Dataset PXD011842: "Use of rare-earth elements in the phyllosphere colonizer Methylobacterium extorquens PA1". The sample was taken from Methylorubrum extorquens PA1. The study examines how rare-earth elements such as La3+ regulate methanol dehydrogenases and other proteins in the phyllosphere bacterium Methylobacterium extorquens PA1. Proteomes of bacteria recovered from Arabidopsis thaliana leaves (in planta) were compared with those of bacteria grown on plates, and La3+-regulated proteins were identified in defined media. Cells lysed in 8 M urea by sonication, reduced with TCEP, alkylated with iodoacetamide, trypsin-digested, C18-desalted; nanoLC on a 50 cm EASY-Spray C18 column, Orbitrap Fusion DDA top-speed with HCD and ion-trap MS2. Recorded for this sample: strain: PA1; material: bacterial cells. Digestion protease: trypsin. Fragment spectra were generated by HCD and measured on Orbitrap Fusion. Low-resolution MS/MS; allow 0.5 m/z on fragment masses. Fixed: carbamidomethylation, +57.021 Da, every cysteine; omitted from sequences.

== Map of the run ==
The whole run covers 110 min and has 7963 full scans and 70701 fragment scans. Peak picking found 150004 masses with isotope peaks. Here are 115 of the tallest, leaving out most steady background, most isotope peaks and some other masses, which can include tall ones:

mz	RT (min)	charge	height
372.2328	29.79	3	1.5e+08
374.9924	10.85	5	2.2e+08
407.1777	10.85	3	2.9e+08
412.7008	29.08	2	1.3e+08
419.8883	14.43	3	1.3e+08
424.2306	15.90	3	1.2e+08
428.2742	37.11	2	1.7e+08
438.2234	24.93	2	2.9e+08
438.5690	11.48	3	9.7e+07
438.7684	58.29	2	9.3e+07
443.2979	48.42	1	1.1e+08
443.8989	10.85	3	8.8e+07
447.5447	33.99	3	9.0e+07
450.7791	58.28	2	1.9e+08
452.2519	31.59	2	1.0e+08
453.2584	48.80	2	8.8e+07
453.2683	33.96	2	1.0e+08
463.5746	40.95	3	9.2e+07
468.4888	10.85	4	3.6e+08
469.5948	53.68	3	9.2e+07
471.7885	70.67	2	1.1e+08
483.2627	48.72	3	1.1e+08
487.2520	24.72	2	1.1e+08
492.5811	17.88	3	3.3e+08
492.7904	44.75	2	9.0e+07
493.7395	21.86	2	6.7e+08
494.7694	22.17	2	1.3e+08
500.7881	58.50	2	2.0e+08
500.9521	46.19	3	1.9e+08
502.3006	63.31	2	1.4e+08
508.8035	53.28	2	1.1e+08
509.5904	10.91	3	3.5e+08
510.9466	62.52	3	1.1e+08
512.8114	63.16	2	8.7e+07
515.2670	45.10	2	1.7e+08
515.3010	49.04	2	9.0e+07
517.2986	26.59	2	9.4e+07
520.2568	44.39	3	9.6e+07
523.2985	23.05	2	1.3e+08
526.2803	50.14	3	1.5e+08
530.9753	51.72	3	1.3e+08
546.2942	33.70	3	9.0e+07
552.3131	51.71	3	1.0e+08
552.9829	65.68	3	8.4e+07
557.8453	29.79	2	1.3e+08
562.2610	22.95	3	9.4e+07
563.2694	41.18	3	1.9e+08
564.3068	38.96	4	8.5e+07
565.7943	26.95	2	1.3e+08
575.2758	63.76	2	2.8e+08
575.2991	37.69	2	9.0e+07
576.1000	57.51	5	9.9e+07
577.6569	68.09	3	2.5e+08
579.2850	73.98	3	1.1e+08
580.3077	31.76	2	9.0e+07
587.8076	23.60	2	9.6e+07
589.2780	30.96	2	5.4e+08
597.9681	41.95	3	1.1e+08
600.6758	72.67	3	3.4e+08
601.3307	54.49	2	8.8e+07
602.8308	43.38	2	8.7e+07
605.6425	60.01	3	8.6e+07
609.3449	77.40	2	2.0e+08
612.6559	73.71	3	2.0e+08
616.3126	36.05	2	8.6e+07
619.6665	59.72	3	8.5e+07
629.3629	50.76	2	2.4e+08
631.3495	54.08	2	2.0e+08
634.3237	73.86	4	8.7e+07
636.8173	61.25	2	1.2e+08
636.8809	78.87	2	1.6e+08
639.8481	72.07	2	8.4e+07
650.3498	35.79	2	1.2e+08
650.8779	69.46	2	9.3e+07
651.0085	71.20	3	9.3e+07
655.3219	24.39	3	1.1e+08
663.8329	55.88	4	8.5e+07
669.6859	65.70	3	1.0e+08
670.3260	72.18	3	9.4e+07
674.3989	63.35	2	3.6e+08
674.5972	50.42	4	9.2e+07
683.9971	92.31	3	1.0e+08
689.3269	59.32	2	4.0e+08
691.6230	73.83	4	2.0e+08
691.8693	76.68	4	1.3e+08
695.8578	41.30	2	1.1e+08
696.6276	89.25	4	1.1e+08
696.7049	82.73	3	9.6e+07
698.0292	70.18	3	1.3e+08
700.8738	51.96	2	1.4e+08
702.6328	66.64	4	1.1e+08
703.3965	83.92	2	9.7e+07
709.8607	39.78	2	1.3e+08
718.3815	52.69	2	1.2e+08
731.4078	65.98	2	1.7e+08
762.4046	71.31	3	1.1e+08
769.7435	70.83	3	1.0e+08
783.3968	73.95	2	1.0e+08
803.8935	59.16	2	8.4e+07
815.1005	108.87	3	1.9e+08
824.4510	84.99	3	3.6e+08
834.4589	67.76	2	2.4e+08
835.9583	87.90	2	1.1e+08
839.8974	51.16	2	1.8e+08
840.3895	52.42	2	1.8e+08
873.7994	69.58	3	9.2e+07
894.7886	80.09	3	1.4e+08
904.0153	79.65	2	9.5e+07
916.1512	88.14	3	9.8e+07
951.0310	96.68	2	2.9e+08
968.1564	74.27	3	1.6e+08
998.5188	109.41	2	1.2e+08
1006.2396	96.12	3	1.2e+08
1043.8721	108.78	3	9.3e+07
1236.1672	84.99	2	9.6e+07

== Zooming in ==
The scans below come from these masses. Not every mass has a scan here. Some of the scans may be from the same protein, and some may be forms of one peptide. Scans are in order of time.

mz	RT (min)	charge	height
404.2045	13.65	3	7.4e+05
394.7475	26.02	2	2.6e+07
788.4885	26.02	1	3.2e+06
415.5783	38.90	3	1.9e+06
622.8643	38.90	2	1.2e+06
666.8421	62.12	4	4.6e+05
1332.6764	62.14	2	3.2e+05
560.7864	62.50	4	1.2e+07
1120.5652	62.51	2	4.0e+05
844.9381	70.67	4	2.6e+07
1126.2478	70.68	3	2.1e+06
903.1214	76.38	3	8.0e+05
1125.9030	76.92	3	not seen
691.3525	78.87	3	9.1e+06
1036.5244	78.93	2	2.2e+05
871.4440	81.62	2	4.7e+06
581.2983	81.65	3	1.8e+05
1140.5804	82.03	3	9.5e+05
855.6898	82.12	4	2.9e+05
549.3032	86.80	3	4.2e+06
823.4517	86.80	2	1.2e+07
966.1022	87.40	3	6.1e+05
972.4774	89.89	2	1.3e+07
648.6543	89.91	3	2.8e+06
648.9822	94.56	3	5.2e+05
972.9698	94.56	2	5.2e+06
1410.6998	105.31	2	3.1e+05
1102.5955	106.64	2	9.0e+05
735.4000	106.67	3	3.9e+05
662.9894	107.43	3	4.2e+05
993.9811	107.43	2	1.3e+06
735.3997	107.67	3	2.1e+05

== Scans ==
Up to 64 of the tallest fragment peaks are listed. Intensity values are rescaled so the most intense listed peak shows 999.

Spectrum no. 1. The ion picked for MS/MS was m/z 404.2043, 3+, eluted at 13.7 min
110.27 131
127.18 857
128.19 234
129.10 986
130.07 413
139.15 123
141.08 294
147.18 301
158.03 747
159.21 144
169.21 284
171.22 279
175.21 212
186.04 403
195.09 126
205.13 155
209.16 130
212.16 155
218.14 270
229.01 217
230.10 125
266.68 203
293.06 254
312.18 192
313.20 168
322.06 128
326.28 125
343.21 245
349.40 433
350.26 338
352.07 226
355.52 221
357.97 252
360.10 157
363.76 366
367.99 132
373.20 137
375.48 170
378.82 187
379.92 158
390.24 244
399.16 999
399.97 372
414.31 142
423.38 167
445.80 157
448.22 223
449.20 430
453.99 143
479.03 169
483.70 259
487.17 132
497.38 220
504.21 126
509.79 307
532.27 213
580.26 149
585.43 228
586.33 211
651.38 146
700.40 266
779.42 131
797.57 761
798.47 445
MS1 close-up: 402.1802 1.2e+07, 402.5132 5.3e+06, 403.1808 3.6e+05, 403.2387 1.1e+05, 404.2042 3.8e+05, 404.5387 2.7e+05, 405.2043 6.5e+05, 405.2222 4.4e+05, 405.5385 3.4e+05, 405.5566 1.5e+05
Fragment annotation:
mz,ion
129.10,y(1)-H2O
147.18,y(1)
158.03,b(1)
212.16,b(2)-NH3
218.14,y(2)
229.01,b(2)
349.40,y(3)
399.16,y(7)²⁺
414.31,b(4)
448.22,y(4)
497.38,b(9)²⁺
585.43,y(5)
700.40,y(6)
797.57,y(7)
798.47,y(7) 13C
Candidate sequences:
#1 [+43.0058]-NAGKPDHVMAK: 75%
#2 none of these: 25%
Protein: Elongation factor Ts (tsf, A9W4G4, Methylorubrum extorquens), if the peptide is right

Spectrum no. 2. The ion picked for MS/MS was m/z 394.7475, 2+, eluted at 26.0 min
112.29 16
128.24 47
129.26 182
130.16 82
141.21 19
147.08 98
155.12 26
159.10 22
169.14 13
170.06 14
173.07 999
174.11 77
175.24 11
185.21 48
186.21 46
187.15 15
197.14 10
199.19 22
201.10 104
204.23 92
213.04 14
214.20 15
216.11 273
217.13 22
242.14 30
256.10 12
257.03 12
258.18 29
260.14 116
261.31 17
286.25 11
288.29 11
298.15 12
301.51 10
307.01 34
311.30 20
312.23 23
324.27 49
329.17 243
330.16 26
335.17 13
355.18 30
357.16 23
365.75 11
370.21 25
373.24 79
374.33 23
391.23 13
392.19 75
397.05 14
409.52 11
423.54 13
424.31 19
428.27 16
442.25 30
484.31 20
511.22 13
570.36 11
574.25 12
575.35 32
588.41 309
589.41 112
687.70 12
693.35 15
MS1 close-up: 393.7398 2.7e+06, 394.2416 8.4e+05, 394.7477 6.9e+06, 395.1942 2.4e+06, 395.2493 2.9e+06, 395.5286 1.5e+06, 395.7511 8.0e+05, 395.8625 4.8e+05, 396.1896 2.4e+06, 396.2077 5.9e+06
Fragment annotation:
mz,ion
147.08,y(1)
173.07,a(2)
201.10,b(2)
242.14,y(2)-H2O
260.14,y(2) or a(3)
355.18,y(3)-H2O
373.24,y(3)
374.33,y(3) 13C
588.41,y(5)
589.41,y(5) 13C
Candidate sequences:
#1 TVSQILK: 90%
Protein: Elongation factor Ts (tsf, A9W4G4, Methylorubrum extorquens)

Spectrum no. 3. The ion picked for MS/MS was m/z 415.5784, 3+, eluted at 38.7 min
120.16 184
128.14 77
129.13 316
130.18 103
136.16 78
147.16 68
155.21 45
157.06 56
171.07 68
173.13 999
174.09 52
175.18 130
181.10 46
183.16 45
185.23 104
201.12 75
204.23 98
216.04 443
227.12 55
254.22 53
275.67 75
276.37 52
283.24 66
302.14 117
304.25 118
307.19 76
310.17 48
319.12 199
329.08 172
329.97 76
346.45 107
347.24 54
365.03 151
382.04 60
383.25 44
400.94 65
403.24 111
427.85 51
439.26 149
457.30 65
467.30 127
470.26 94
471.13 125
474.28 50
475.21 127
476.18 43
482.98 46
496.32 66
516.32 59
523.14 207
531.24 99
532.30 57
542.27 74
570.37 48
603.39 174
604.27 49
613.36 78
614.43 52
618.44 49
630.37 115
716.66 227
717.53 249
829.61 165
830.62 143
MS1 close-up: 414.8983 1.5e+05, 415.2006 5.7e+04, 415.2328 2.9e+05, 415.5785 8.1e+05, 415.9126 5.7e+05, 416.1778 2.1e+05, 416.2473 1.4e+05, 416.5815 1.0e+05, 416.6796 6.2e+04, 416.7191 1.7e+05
Against scan 2, the neutral mass is about 456.23 Da heavier. Recurring here: that scan's b(2) and y(1). Shifted by that mass: scan 2's y(3) to 829.61 (y(8) here).
Fragment annotation:
mz,ion
129.13,y(1)-H2O
147.16,y(1)
173.13,a(2)
183.16,b(2)-H2O
201.12,b(2)
204.23,y(2)
302.14,y(6)²⁺
346.45,y(4)
457.30,y(5)-H2O
475.21,y(5)
476.18,y(5) 13C
523.14,y(10)²⁺
603.39,y(6)
604.27,y(6) 13C
716.66,y(7)
829.61,y(8)
Candidate sequences:
#1 TVSQILKEAAGK: 99%
Protein: Elongation factor Ts (tsf, A9W4G4, Methylorubrum extorquens)

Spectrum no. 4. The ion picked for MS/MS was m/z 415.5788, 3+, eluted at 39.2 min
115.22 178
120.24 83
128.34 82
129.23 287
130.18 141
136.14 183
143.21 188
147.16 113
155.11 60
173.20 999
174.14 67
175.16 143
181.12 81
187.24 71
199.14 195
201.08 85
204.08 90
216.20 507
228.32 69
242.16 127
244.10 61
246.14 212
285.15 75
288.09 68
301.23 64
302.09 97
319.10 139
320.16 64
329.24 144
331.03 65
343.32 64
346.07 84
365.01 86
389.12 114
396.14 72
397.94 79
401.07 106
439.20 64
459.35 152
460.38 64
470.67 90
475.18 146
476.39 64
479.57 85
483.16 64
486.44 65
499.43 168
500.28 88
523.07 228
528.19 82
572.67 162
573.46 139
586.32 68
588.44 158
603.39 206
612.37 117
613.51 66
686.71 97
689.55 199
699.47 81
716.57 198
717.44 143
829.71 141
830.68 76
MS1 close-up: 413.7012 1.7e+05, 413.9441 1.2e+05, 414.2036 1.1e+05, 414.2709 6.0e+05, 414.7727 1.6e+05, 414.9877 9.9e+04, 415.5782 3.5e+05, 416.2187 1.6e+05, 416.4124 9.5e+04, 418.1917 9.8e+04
Same precursor as scan 3 and at about the same time. Recurring here: that scan's b(2), y(1), y(2), y(5), y(6), y(7), y(8) and y(10)²⁺.
Fragment annotation:
mz,ion
129.23,y(1)-H2O
147.16,y(1)
173.20,a(2)
187.24,y(2)-NH3
201.08,b(2)
204.08,y(2)
288.09,b(3)
329.24,y(4)-NH3
475.18,y(5)
479.57,y(9)²⁺
523.07,y(10)²⁺
572.67,y(11)²⁺
603.39,y(6)
716.57,y(7)
829.71,y(8)
830.68,y(8) 13C
Candidate sequences:
#1 TVSQILKEAAGK: 99%
Protein: Elongation factor Ts (tsf, A9W4G4, Methylorubrum extorquens)

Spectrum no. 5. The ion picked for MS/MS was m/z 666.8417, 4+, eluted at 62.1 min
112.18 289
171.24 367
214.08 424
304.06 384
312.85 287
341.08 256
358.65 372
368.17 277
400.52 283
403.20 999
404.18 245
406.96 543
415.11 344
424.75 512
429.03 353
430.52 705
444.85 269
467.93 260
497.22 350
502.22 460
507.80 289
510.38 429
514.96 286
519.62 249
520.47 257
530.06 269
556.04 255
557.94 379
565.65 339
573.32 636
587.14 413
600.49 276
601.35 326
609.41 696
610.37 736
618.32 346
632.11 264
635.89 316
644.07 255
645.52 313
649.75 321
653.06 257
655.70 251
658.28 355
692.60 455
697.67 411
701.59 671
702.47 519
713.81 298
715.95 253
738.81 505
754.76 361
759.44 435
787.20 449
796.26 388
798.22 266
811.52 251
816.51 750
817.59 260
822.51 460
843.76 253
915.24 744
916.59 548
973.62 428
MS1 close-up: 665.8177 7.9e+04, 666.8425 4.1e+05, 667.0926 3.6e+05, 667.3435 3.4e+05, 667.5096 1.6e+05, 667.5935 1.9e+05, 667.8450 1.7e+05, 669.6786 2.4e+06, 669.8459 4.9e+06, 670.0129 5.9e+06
Fragment annotation:
mz,ion
214.08,a(2)
304.06,y(2)
403.20,y(3)
404.18,y(3) 13C
502.22,y(4)
519.62,b(10)²⁺
573.32,y(5)
618.32,b(12)²⁺
701.59,y(6) or b(14)-H2O²⁺
816.51,y(7)
817.59,y(7) 13C
822.51,b(8)
915.24,y(8)
Candidate sequences:
#1 QIAMHVAATNPTALDASGVDQAVVER: 99%
Protein: Elongation factor Ts (tsf, A9W4G4, Methylorubrum extorquens)

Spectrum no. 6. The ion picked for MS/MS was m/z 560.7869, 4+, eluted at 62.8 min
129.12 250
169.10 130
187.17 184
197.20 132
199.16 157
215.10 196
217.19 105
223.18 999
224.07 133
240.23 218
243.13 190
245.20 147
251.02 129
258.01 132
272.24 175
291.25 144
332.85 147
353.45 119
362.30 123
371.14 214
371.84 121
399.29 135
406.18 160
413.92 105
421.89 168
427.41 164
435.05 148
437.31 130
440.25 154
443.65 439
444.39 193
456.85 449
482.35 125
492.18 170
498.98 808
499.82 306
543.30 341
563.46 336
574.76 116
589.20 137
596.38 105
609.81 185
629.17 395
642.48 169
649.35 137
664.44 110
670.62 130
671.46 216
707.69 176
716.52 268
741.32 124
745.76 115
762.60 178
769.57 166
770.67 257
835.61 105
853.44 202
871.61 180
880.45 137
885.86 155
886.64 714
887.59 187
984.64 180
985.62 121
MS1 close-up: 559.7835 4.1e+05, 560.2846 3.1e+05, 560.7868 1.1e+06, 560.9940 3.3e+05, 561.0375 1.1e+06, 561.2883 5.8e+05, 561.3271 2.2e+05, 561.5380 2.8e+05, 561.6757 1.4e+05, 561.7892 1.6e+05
Fragment annotation:
mz,ion
223.18,a(2)
291.25,y(3)
498.98,y(9)-H2O²⁺
543.30,y(5)
563.46,y(10)-H2O²⁺
629.17,y(11)²⁺
642.48,y(6)
671.46,b(5)
871.61,b(7)
886.64,y(8)
887.59,y(8) 13C
984.64,b(8)
985.62,b(8) 13C
Candidate sequences:
#1 SYYKEVTLLEQPFVHDGSK: 99%
Protein: Elongation factor Ts (tsf, A9W4G4, Methylorubrum extorquens)

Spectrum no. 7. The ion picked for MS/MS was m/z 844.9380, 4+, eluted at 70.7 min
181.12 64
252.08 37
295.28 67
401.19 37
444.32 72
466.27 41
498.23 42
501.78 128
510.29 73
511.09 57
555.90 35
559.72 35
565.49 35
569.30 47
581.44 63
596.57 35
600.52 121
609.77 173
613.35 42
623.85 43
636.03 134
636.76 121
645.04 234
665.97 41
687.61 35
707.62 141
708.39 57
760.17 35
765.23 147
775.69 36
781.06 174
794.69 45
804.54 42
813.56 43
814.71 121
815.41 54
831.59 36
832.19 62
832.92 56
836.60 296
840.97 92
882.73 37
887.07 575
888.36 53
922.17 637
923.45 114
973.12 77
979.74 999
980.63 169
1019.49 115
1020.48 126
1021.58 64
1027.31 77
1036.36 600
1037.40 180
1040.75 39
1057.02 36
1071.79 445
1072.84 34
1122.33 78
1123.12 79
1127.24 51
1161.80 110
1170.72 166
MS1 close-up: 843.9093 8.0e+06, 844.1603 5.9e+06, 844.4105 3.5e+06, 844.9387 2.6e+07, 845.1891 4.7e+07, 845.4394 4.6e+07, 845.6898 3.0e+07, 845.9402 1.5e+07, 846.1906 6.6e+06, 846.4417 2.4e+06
Fragment annotation:
mz,ion
401.19,y(3)
498.23,y(4)-NH3
707.62,y(12)²⁺
765.23,y(13)²⁺
781.06,y(22)³⁺
814.71,y(14)²⁺
922.17,y(17)²⁺
923.45,b(9)
979.74,y(18)²⁺
1019.49,b(10)-H2O
1020.48,b(10)-NH3
1021.58,b(10)-NH3 13C
1036.36,y(19)²⁺
1071.79,y(20)²⁺
1161.80,y(22)-H2O²⁺
1170.72,y(22)²⁺
Candidate sequences:
#1 QIAMHVAATNPTALDASGVDQAVVERESNILR: 90%
Protein: Elongation factor Ts (tsf, A9W4G4, Methylorubrum extorquens)

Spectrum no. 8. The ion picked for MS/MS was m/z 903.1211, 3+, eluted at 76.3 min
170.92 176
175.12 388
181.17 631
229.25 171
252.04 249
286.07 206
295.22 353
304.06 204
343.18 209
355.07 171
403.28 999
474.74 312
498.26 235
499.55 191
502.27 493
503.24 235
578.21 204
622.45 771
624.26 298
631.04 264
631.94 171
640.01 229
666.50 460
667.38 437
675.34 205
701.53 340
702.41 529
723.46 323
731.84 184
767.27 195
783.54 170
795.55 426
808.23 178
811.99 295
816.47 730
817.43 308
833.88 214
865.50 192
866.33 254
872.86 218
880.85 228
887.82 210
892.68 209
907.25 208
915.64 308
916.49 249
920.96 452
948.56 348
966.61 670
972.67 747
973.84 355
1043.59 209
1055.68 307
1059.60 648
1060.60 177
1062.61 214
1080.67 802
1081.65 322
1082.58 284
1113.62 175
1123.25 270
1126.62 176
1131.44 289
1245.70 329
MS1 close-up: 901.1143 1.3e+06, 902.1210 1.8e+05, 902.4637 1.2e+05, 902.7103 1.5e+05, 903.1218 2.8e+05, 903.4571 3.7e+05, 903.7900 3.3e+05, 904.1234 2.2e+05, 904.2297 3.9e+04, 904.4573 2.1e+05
Relative to scan 5, the neutral mass is about 43.00 Da heavier. Shared peaks include scan 5's y(3), y(4), y(7) and y(8). Moved by the same mass, divided by the ion's charge: that scan's b(8) to 865.50, b(12)²⁺ to 640.01.
Fragment annotation:
mz,ion
175.12,y(1)
403.28,y(3)
502.27,y(4)
624.26,b(5)
640.01,b(12)²⁺
666.50,b(13)-H2O²⁺
675.34,b(13)²⁺
701.53,y(6)
723.46,b(6)
731.84,b(14)²⁺
816.47,y(7)
817.43,y(7) 13C
865.50,b(8)
915.64,y(8)
948.56,b(9)-H2O or y(19)-H2O²⁺
966.61,b(9)
972.67,y(9)
973.84,y(9) 13C
1059.60,y(10)
1060.60,y(10) 13C
1062.61,b(10)-H2O
1080.67,b(10)
1081.65,b(10) 13C
1113.62,y(11)-NH3
1245.70,y(12)
Candidate sequences:
#1 [+43.0058]-QIAMHVAATNPTALDASGVDQAVVER: 80%
#2 none of these: 20%
Protein: Elongation factor Ts (tsf, A9W4G4, Methylorubrum extorquens), if the peptide is right

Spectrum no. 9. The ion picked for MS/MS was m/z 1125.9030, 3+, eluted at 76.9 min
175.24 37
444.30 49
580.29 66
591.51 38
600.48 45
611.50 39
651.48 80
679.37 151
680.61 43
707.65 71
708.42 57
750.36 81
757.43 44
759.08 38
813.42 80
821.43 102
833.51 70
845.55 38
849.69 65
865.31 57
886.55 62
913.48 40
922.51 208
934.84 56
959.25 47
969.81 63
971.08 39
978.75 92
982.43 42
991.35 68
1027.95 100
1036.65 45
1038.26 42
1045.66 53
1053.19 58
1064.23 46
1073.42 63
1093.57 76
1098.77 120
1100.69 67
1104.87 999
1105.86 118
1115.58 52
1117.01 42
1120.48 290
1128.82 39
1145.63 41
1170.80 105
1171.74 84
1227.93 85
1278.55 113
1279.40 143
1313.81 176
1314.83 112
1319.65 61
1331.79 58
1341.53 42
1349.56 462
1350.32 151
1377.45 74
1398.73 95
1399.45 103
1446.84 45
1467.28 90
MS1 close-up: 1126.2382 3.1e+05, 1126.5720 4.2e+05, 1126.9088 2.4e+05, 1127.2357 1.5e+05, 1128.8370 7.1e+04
Fragment annotation:
mz,ion
175.24,y(1)
444.30,y(7)²⁺
580.29,b(5)
591.51,y(16)³⁺
651.48,a(6)
679.37,b(6)
707.65,y(12)²⁺
750.36,b(7)
821.43,b(8)
886.55,y(16)²⁺
922.51,b(9)
978.75,y(28)³⁺
1027.95,y(29)³⁺ or y(19)-NH3²⁺
1170.80,y(22)²⁺
1227.93,y(23)²⁺
1278.55,y(24)²⁺
1313.81,y(25)²⁺
1349.56,y(26)²⁺
1398.73,y(27)²⁺
1467.28,y(28)²⁺
Candidate sequences:
#1 [-17.0265]-QIAM[+15.9949]HVAATNPTALDASGVDQAVVERESNILR: 90%
Protein: Elongation factor Ts (tsf, A9W4G4, Methylorubrum extorquens)

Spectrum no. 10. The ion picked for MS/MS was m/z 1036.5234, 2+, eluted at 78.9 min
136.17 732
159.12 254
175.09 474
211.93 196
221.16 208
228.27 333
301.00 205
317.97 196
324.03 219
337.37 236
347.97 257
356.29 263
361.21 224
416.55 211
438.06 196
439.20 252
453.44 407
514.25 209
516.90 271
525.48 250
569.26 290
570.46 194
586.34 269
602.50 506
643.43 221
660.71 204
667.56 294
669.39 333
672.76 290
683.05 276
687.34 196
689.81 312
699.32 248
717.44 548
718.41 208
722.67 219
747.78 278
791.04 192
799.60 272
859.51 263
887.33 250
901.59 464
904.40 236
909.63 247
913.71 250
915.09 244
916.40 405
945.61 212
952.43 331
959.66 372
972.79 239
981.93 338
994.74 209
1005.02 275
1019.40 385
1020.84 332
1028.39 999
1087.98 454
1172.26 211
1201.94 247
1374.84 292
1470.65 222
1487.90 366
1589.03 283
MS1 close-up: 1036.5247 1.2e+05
Fragment annotation:
mz,ion
159.12,imm W
356.29,b(4)
416.55,y(3)
569.26,b(6)-NH3
586.34,b(6)
602.50,y(4)
687.34,y(12)²⁺
717.44,y(5)
718.41,y(5) 13C
799.60,y(6)-NH3
916.40,y(16)²⁺
972.79,y(17)²⁺
1087.98,y(9)
1470.65,b(15)
Candidate sequences:
#1 GALNETNGDLEAAVDWLRK: 99%
Protein: Elongation factor Ts (tsf, A9W4G4, Methylorubrum extorquens)

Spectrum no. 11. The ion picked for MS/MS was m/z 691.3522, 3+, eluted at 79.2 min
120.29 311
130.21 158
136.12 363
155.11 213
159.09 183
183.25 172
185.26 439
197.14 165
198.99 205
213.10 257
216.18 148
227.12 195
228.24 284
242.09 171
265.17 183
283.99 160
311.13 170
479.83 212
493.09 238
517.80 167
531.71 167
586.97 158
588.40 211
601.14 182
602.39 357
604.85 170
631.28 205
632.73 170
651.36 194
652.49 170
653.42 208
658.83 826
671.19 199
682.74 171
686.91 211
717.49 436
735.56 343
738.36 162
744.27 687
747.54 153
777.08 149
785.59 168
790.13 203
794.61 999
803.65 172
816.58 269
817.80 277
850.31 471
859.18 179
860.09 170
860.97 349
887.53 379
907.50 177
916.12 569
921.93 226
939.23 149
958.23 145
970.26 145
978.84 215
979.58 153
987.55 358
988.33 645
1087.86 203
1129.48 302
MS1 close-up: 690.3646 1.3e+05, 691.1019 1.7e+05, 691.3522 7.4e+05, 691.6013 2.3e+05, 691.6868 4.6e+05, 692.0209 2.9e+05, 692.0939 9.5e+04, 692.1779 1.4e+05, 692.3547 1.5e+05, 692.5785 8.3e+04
The same neutral mass as scan 10, in a different charge state and at about the same time. The peaks in common include that scan's y(4), y(5), y(12)²⁺ and y(16)²⁺.
Fragment annotation:
mz,ion
130.21,y(1)-NH3
159.09,imm W
242.09,b(3)
479.83,y(8)²⁺
601.14,y(10)²⁺
602.39,y(4)
658.83,y(11)²⁺
686.91,y(12)²⁺
717.49,y(5)
744.27,y(13)²⁺
794.61,y(14)²⁺
816.58,y(6)
859.18,y(15)²⁺
887.53,y(7)
916.12,y(16)²⁺
Candidate sequences:
#1 GALNETNGDLEAAVDWLRK: 99%
Protein: Elongation factor Ts (tsf, A9W4G4, Methylorubrum extorquens)

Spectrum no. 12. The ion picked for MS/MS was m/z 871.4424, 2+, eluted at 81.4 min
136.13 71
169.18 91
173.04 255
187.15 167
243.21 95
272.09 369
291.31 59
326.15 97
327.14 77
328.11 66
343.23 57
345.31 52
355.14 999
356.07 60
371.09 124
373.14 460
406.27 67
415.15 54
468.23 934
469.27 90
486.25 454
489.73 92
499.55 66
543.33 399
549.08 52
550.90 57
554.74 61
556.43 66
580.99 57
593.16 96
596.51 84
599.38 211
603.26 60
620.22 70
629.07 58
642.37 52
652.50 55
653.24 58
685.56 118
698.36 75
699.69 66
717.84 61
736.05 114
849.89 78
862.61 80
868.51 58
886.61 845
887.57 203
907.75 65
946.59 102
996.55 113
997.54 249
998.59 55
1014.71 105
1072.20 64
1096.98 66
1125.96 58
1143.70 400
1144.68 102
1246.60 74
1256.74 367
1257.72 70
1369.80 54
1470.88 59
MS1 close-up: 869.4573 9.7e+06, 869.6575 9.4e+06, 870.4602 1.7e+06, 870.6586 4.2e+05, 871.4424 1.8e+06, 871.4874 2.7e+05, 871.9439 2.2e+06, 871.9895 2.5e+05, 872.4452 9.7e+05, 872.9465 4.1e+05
Compared with scan 6, this peptide measures about 498.25 Da lighter. The peaks in common include that scan's y(3), y(5), y(6), y(8) and y(11)²⁺. Shifted by that mass: scan 6's b(5) to 173.04 (b(1) here), b(7) to 373.14 (b(3) here), b(8) to 486.25 (b(4) here).
Fragment annotation:
mz,ion
173.04,b(1)
272.09,b(2)
291.31,y(3)
345.31,a(3)
355.14,b(3)-H2O
356.07,b(3)-H2O 13C
373.14,b(3)
406.27,y(4)
468.23,b(4)-H2O
469.27,b(4)-H2O 13C
486.25,b(4)
543.33,y(5)
599.38,b(5)
629.07,y(11)²⁺
642.37,y(6)
685.56,y(12)²⁺
736.05,y(13)²⁺
862.61,parent-H2O²⁺
868.51,y(8)-H2O
886.61,y(8)
887.57,y(8) 13C
996.55,y(9)-H2O
997.54,y(9)-NH3
998.59,y(9)-NH3 13C
1014.71,y(9)
1143.70,y(10)
1144.68,y(10) 13C
1256.74,y(11)
1257.72,y(11) 13C
1369.80,y(12)
1470.88,y(13)
Candidate sequences:
#1 [+43.0058]-EVTLLEQPFVHDGSK: 90%
Protein: Elongation factor Ts (tsf, A9W4G4, Methylorubrum extorquens)

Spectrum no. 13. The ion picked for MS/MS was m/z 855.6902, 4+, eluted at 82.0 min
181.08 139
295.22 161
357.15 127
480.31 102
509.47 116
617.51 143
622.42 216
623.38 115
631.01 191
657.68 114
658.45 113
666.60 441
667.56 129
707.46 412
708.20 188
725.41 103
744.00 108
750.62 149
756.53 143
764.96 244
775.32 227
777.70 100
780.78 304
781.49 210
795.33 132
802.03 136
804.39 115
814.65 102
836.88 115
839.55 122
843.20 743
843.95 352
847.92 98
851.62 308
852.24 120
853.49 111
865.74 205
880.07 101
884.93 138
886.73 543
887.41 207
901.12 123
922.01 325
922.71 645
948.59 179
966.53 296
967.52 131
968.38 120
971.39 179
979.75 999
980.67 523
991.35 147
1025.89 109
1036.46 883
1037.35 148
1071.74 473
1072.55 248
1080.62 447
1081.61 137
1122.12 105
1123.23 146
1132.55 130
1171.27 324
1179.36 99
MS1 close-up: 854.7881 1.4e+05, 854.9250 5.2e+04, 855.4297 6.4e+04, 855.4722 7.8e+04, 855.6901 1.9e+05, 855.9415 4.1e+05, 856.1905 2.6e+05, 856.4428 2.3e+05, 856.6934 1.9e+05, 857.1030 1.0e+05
Fragment annotation: no ion series assigned
Candidate sequences: no confident match

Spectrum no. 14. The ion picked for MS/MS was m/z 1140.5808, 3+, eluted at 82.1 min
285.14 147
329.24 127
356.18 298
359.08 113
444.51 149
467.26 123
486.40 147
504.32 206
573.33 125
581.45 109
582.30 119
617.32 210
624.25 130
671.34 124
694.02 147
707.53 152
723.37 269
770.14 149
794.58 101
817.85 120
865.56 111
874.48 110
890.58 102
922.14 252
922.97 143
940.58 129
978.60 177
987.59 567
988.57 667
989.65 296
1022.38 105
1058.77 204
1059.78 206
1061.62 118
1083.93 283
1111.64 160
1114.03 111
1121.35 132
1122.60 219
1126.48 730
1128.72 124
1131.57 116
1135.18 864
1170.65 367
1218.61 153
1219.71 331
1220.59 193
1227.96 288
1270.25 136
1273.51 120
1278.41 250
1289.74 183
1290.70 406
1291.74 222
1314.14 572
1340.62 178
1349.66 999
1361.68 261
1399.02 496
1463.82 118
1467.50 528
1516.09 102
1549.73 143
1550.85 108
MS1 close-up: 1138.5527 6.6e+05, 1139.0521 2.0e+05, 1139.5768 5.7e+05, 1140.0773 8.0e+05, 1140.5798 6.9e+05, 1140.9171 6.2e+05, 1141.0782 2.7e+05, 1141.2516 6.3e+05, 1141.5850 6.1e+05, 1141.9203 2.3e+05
Fragment annotation:
mz,ion
285.14,b(2)
356.18,b(3)
444.51,y(7)²⁺
624.25,b(5)
707.53,y(12)²⁺
723.37,b(6)
794.58,b(7)
865.56,b(8)
922.14,y(17)²⁺
1022.38,y(29)³⁺
1083.93,y(31)³⁺
1170.65,y(22)²⁺
1227.96,y(23)²⁺
1278.41,y(24)²⁺ or b(12)
1314.14,y(25)²⁺
1349.66,b(13)
1399.02,y(27)²⁺
1467.50,y(28)²⁺
1549.73,a(15)
Candidate sequences:
#1 [+43.0058]-QIAMHVAATNPTALDASGVDQAVVERESNILR: 35%
#2 none of these: 65%
Protein: Elongation factor Ts (tsf, A9W4G4, Methylorubrum extorquens), if the peptide is right

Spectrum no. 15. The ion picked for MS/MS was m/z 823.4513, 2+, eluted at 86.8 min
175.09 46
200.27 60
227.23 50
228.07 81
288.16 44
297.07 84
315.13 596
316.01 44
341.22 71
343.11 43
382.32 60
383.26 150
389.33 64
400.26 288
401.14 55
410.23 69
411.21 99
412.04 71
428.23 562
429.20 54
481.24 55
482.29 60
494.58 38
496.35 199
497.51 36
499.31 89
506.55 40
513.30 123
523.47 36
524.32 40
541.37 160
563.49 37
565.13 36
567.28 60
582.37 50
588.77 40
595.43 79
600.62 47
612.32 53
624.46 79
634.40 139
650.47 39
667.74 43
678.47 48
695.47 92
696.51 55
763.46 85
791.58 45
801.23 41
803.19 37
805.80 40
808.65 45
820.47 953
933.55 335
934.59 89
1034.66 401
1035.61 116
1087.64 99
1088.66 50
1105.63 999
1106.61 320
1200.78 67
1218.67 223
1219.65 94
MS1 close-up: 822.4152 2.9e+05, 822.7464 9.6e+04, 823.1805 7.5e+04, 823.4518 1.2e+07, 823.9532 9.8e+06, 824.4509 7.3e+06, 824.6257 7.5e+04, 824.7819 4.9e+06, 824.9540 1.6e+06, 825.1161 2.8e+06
Fragment annotation:
mz,ion
175.09,y(1)
288.16,y(2)
297.07,b(3)-H2O
315.13,b(3)
389.33,y(3)
400.26,a(4)
410.23,b(4)-H2O
411.21,b(4)-NH3
428.23,b(4)
429.20,b(4) 13C
513.30,a(5)
523.47,b(5)-H2O
524.32,b(5)-NH3
541.37,b(5)
595.43,b(6)-NH3
612.32,b(6)
634.40,y(5)
695.47,b(7)-H2O
763.46,y(6)
808.65,b(8)-H2O
820.47,y(7)
933.55,y(8)
934.59,y(8) 13C
1034.66,y(9)
1035.61,y(9) 13C
1087.64,y(10)-H2O
1105.63,y(10)
1106.61,y(10) 13C
1200.78,y(11)-H2O
1218.67,y(11)
1219.65,y(11) 13C
Candidate sequences:
#1 LSNLIATIGENMTLR: 99%
Protein: Elongation factor Ts (tsf, A9W4G4, Methylorubrum extorquens)

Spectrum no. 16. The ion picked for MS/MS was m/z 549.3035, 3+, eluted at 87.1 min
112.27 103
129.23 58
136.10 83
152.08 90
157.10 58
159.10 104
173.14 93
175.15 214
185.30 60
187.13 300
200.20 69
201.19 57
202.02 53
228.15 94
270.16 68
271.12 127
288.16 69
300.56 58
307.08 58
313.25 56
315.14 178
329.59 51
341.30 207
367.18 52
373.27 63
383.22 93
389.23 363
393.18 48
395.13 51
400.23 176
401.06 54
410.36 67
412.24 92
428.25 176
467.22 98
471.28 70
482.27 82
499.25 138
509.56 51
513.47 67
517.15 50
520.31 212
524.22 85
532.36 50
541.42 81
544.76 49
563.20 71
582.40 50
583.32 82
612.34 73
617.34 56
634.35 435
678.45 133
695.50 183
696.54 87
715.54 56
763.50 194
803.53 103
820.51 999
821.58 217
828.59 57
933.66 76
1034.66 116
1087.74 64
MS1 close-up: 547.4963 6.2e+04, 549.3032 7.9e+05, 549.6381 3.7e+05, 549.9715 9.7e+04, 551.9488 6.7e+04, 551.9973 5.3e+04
Same neutral mass as scan 15, at another charge and at about the same time. Shared peaks include scan 15's b(6), y(1), y(2), y(3), y(5), y(6), y(7) and y(9).
Fragment annotation:
mz,ion
157.10,y(1)-H2O
173.14,a(2)
175.15,y(1)
270.16,y(2)-H2O
271.12,y(2)-NH3 or b(5)²⁺
288.16,y(2)
315.14,b(3)
389.23,y(3)
400.23,a(4)
428.25,b(4)
467.22,y(8)²⁺
520.31,y(4)
541.42,b(5)
612.34,b(6)
617.34,y(5)-NH3
634.35,y(5)
763.50,y(6)
820.51,y(7)
821.58,y(7) 13C
1034.66,y(9)
Candidate sequences:
#1 LSNLIATIGENMTLR: 99%
Protein: Elongation factor Ts (tsf, A9W4G4, Methylorubrum extorquens)

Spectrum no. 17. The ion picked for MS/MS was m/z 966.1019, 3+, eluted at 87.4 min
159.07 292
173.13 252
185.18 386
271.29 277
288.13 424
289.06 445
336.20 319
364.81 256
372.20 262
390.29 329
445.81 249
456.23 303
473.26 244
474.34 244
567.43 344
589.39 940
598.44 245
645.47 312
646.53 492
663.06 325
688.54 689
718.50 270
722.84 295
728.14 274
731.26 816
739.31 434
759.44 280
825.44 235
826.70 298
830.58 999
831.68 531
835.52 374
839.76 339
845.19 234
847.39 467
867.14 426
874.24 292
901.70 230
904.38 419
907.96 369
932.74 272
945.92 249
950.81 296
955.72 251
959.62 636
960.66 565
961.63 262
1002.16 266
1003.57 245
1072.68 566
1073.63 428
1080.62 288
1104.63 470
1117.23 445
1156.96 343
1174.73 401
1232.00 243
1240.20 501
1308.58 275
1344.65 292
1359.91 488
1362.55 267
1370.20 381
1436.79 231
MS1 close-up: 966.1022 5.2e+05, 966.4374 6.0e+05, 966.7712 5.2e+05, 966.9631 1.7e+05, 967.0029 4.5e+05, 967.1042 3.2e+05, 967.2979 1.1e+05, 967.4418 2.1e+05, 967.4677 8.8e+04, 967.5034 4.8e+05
Fragment annotation:
mz,ion
271.29,y(2)-NH3
474.34,y(3)
589.39,y(4)
688.54,y(5)
731.26,y(13)²⁺
759.44,y(6)
830.58,y(7)
831.68,y(7) 13C
932.74,y(26)³⁺
959.62,y(8)
1072.68,y(9)
1073.63,y(9) 13C
1080.62,b(11)
1117.23,y(20)²⁺
1174.73,y(21)²⁺
1240.20,y(22)²⁺
1359.91,y(12)
1436.79,b(14)
Candidate sequences:
#1 TGAGMMDCKGALNETN[+0.9840]GDLEAAVDWLR: 70%
#2 TGAGMMDCKGALN[+0.9840]ETNGDLEAAVDWLR: 20%
Positional isomers that this scan does not fully resolve.
Protein: Elongation factor Ts (tsf, A9W4G4, Methylorubrum extorquens)

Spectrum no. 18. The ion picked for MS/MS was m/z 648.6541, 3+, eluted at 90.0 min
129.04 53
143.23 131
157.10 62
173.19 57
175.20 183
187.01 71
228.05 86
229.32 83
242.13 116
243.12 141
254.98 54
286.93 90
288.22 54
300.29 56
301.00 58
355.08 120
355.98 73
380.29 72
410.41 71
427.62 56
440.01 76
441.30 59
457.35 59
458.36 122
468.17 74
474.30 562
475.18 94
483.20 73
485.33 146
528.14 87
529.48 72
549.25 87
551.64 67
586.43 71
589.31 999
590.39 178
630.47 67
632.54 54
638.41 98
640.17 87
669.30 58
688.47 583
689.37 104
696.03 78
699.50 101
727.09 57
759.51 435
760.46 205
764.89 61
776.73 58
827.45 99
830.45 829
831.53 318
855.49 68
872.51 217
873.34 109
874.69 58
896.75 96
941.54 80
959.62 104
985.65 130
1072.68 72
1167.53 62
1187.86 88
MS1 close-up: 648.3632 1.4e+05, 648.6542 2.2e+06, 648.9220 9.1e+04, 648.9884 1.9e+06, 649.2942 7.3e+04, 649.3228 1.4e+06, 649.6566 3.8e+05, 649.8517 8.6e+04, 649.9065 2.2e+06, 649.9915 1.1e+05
Relative to scan 10, this peptide measures about 128.09 Da lighter. Shared peaks include that scan's b(6). Moved by the same mass: scan 10's y(3) to 288.22 (y(2) here), y(4) to 474.30 (y(3) here), y(5) to 589.31 (y(4) here), y(9) to 959.62 (y(8) here).
Fragment annotation:
mz,ion
129.04,b(2)
157.10,y(1)-H2O
175.20,y(1)
242.13,b(3)
288.22,y(2)
380.29,y(6)²⁺
474.30,y(3)
475.18,y(3) 13C
485.33,b(5)
586.43,b(6)
589.31,y(4)
590.39,y(4) 13C
688.47,y(5)
689.37,y(5) 13C
727.09,b(15)-H2O²⁺
759.51,y(6)
760.46,y(6) 13C
830.45,y(7)
831.53,y(7) 13C
855.49,b(9)-NH3
872.51,b(9)
873.34,b(9) 13C
941.54,y(8)-H2O
959.62,y(8)
985.65,b(10)
1072.68,y(9)
1167.53,b(12)-H2O
1187.86,y(10)
Candidate sequences:
#1 GALNETNGDLEAAVDWLR: 99%
Protein: Elongation factor Ts (tsf, A9W4G4, Methylorubrum extorquens)

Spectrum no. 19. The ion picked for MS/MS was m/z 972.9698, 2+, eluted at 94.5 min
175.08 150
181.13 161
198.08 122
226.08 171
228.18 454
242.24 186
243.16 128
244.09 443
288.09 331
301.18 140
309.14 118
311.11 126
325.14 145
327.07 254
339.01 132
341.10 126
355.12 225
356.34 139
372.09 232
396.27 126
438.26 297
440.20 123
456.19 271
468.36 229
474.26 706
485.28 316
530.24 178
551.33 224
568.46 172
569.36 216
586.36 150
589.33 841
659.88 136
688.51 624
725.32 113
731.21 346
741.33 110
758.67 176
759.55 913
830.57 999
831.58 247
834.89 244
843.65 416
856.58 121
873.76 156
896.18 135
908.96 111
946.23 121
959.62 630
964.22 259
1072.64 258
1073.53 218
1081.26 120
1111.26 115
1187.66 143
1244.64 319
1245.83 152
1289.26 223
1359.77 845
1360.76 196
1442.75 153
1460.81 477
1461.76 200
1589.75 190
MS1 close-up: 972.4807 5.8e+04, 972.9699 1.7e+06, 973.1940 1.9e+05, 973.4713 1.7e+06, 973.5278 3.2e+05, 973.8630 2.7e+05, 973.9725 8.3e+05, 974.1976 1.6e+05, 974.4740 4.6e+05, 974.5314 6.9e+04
Against scan 18, this peptide measures about 0.98 Da heavier. Recurring here: scan 18's y(3), y(4), y(5), y(6), y(7), y(8), y(9) and y(10).
Fragment annotation:
mz,ion
175.08,y(1)
242.24,b(3)
288.09,y(2)
468.36,b(5)-NH3
474.26,y(3)
485.28,b(5)
568.46,b(6)-H2O
569.36,b(6)-NH3
586.36,b(6)
589.33,y(4)
688.51,y(5)
731.21,y(13)²⁺
741.33,b(8)-NH3
759.55,y(6)
830.57,y(7)
831.58,y(7) 13C
843.65,y(15)-H2O²⁺
908.96,y(16)²⁺
959.62,y(8)
964.22,parent-H2O²⁺
1072.64,y(9)
1073.53,y(9) 13C
1187.66,y(10)
1244.64,y(11)
1245.83,y(11) 13C
1359.77,y(12)
1360.76,y(12) 13C
1442.75,y(13)-H2O
1460.81,y(13)
1461.76,y(13) 13C
1589.75,y(14)
Candidate sequences:
#1 GALNETN[+0.9840]GDLEAAVDWLR: 98%
Protein: Elongation factor Ts (tsf, A9W4G4, Methylorubrum extorquens)

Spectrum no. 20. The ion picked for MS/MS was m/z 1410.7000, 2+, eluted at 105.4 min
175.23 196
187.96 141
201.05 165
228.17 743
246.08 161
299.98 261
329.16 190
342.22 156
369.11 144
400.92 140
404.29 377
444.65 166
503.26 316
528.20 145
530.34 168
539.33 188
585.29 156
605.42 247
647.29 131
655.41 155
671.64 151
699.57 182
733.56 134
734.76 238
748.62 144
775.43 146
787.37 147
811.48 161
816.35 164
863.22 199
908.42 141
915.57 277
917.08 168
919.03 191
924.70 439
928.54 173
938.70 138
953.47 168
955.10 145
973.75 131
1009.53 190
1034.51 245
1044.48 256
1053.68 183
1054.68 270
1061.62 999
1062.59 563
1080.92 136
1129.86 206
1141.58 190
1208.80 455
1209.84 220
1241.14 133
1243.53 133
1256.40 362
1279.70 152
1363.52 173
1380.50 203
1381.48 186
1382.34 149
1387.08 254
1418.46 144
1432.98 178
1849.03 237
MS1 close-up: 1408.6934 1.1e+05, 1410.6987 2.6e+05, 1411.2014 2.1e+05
Fragment annotation:
mz,ion
228.17,b(2)
404.29,y(3)
503.26,y(4)
539.33,b(5)-NH3
733.56,y(6)
811.48,b(8)-H2O
924.70,b(9)-H2O
1044.48,y(10)-NH3
1053.68,b(10)-H2O
1054.68,b(10)-NH3
1061.62,y(10)
1062.59,y(10) 13C
1208.80,y(11)
1209.84,y(11) 13C
1380.50,y(13)
1381.48,y(13) 13C
Candidate sequences:
#1 [+43.0058]-LALNTDGTLEGLQAATFPGSSETVQEK: 30%
#2 none of these: 70%
Protein: Elongation factor Ts (tsf, A9W4G4, Methylorubrum extorquens), if the peptide is right

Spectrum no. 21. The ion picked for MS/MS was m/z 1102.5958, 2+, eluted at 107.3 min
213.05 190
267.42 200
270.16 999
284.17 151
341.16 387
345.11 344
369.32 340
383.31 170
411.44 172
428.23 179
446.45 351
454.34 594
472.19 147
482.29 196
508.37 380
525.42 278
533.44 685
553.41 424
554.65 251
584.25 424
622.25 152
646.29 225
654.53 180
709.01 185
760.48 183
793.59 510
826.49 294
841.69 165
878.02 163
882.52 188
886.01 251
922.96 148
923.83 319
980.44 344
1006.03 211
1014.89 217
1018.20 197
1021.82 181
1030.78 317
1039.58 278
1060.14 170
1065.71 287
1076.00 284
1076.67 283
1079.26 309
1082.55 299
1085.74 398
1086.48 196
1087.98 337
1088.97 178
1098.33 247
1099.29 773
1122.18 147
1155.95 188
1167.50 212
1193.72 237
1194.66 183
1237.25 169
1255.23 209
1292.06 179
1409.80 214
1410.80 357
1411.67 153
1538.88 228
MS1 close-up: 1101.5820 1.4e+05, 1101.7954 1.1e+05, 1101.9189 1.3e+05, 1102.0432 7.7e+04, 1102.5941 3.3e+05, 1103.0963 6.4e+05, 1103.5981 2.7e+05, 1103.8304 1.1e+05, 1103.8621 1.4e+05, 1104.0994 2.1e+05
Fragment annotation:
mz,ion
270.16,b(3)
345.11,y(3)
383.31,b(4)
446.45,y(4)
454.34,a(5)
482.29,b(5)
525.42,a(6)
533.44,y(5)
553.41,b(6)
646.29,y(6)
793.59,y(7)
826.49,y(15)²⁺
882.52,b(9)
1021.82,y(9)
1193.72,y(11)
1194.66,y(11) 13C
1409.80,y(13)
1538.88,y(14)
Candidate sequences:
#1 IGVLVALESEGDVEFLSTLGR: 99%
Protein: Elongation factor Ts (tsf, A9W4G4, Methylorubrum extorquens)

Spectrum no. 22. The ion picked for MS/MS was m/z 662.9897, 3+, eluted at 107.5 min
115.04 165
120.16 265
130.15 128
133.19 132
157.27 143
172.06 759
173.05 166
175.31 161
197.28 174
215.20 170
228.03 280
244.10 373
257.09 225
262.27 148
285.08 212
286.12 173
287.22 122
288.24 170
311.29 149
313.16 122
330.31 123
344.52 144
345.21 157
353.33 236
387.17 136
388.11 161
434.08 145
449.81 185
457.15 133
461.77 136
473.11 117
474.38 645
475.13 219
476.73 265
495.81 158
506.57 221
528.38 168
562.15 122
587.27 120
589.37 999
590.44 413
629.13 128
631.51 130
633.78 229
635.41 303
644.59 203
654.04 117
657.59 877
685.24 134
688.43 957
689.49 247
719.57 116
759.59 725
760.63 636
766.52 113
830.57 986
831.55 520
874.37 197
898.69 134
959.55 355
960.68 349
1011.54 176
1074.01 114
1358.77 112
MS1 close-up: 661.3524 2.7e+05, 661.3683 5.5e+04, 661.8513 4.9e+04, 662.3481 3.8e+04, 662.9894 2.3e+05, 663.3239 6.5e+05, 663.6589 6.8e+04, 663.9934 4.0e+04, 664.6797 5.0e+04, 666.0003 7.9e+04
Against scan 18, the neutral mass is about 43.01 Da heavier. Shared peaks include that scan's y(1), y(2), y(3), y(4), y(5), y(6), y(7) and y(8). Shifted by that mass: scan 18's b(2) to 172.06, b(3) to 285.08, b(5) to 528.38.
Fragment annotation:
mz,ion
172.06,b(2)
175.31,y(1)
257.09,a(3)
285.08,b(3)
288.24,y(2)
474.38,y(3)
528.38,b(5)
589.37,y(4)
590.44,y(4) 13C
688.43,y(5)
689.49,y(5) 13C
759.59,y(6)
830.57,y(7)
831.55,y(7) 13C
959.55,y(8)
1358.77,y(12)
Candidate sequences:
#1 [+43.0058]-GALNETNGDLEAAVDWLR: 85%
#2 none of these: 15%
Protein: Elongation factor Ts (tsf, A9W4G4, Methylorubrum extorquens)

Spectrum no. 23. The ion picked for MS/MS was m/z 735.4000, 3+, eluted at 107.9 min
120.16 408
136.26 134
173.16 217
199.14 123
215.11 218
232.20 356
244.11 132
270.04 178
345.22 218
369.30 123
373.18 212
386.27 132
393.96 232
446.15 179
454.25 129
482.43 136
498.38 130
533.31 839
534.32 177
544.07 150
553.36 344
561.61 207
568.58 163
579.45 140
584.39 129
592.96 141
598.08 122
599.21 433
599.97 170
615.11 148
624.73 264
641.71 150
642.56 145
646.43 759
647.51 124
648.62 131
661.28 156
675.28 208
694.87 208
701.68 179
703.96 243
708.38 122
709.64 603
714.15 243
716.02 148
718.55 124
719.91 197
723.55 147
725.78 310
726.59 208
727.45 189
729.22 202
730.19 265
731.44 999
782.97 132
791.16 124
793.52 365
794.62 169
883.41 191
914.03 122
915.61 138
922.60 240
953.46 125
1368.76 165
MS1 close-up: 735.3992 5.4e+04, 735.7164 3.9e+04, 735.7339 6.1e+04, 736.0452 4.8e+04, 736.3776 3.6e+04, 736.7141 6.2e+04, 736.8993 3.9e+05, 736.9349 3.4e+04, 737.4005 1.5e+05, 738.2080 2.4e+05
Same neutral mass as scan 21, at another charge. Shared peaks include scan 21's b(5), b(6), y(3), y(5), y(6) and y(7).
Fragment annotation:
mz,ion
120.16,imm F
173.16,y(3)²⁺
215.11,y(2)-NH3
232.20,y(2)
345.22,y(3)
482.43,b(5)
533.31,y(5)
534.32,y(5) 13C
553.36,b(6)
646.43,y(6)
647.51,y(6) 13C
793.52,y(7)
794.62,y(7) 13C
922.60,y(8)
Candidate sequences:
#1 IGVLVALESEGDVEFLSTLGR: 99%
Protein: Elongation factor Ts (tsf, A9W4G4, Methylorubrum extorquens)

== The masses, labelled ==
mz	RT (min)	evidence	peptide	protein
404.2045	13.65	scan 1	[+43.0058]-NAGKPDHVMAK (uncertain)	tsf, if the peptide is right
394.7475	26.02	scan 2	TVSQILK	tsf
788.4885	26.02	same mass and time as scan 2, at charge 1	TVSQILK	tsf
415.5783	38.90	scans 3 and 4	TVSQILKEAAGK	tsf
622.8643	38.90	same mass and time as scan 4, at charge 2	TVSQILKEAAGK	tsf
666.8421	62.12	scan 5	QIAMHVAATNPTALDASGVDQAVVER	tsf
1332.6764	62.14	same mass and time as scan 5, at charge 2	QIAMHVAATNPTALDASGVDQAVVER	tsf
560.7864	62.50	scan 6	SYYKEVTLLEQPFVHDGSK	tsf
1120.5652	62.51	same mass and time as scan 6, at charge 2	SYYKEVTLLEQPFVHDGSK	tsf
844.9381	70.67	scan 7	QIAMHVAATNPTALDASGVDQAVVERESNILR	tsf
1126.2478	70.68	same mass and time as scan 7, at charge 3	QIAMHVAATNPTALDASGVDQAVVERESNILR	tsf
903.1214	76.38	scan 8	[+43.0058]-QIAMHVAATNPTALDASGVDQAVVER (uncertain)	tsf, if the peptide is right
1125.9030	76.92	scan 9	[-17.0265]-QIAM[+15.9949]HVAATNPTALDASGVDQAVVERESNILR	tsf
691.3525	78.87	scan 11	GALNETNGDLEAAVDWLRK	tsf
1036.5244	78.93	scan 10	GALNETNGDLEAAVDWLRK	tsf
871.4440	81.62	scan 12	[+43.0058]-EVTLLEQPFVHDGSK	tsf
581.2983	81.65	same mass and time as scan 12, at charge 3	[+43.0058]-EVTLLEQPFVHDGSK	tsf
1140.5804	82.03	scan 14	[+43.0058]-QIAMHVAATNPTALDASGVDQAVVERESNILR (only a guess)	tsf, if the peptide is right
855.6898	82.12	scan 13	unknown	-
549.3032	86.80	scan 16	LSNLIATIGENMTLR	tsf
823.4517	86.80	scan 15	LSNLIATIGENMTLR	tsf
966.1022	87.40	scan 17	TGAGMMDCKGALNETN[+0.9840]GDLEAAVDWLR (site uncertain)	tsf
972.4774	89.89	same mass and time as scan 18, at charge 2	GALNETNGDLEAAVDWLR	tsf
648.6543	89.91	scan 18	GALNETNGDLEAAVDWLR	tsf
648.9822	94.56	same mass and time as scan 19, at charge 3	GALNETN[+0.9840]GDLEAAVDWLR	tsf
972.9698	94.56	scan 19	GALNETN[+0.9840]GDLEAAVDWLR	tsf
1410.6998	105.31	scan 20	[+43.0058]-LALNTDGTLEGLQAATFPGSSETVQEK (only a guess)	tsf, if the peptide is right
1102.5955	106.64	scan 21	IGVLVALESEGDVEFLSTLGR	tsf
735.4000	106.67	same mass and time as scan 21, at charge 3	IGVLVALESEGDVEFLSTLGR	tsf
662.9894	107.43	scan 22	[+43.0058]-GALNETNGDLEAAVDWLR	tsf
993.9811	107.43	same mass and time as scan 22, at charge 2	[+43.0058]-GALNETNGDLEAAVDWLR	tsf
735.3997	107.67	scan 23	IGVLVALESEGDVEFLSTLGR	tsf

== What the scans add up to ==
- Scans 2, 3, 4, 5, 6, 7, 9, 10, 11, 12, 15, 16, 17, 18, 19, 21, 22 and 23: 11 peptides of Elongation factor Ts (tsf, A9W4G4, Methylorubrum extorquens). These scans cover residues 16-43, 126-140, 167-219 and 240-270 of its 306 residues. Scans 1, 8, 14 and 20 may belong here too.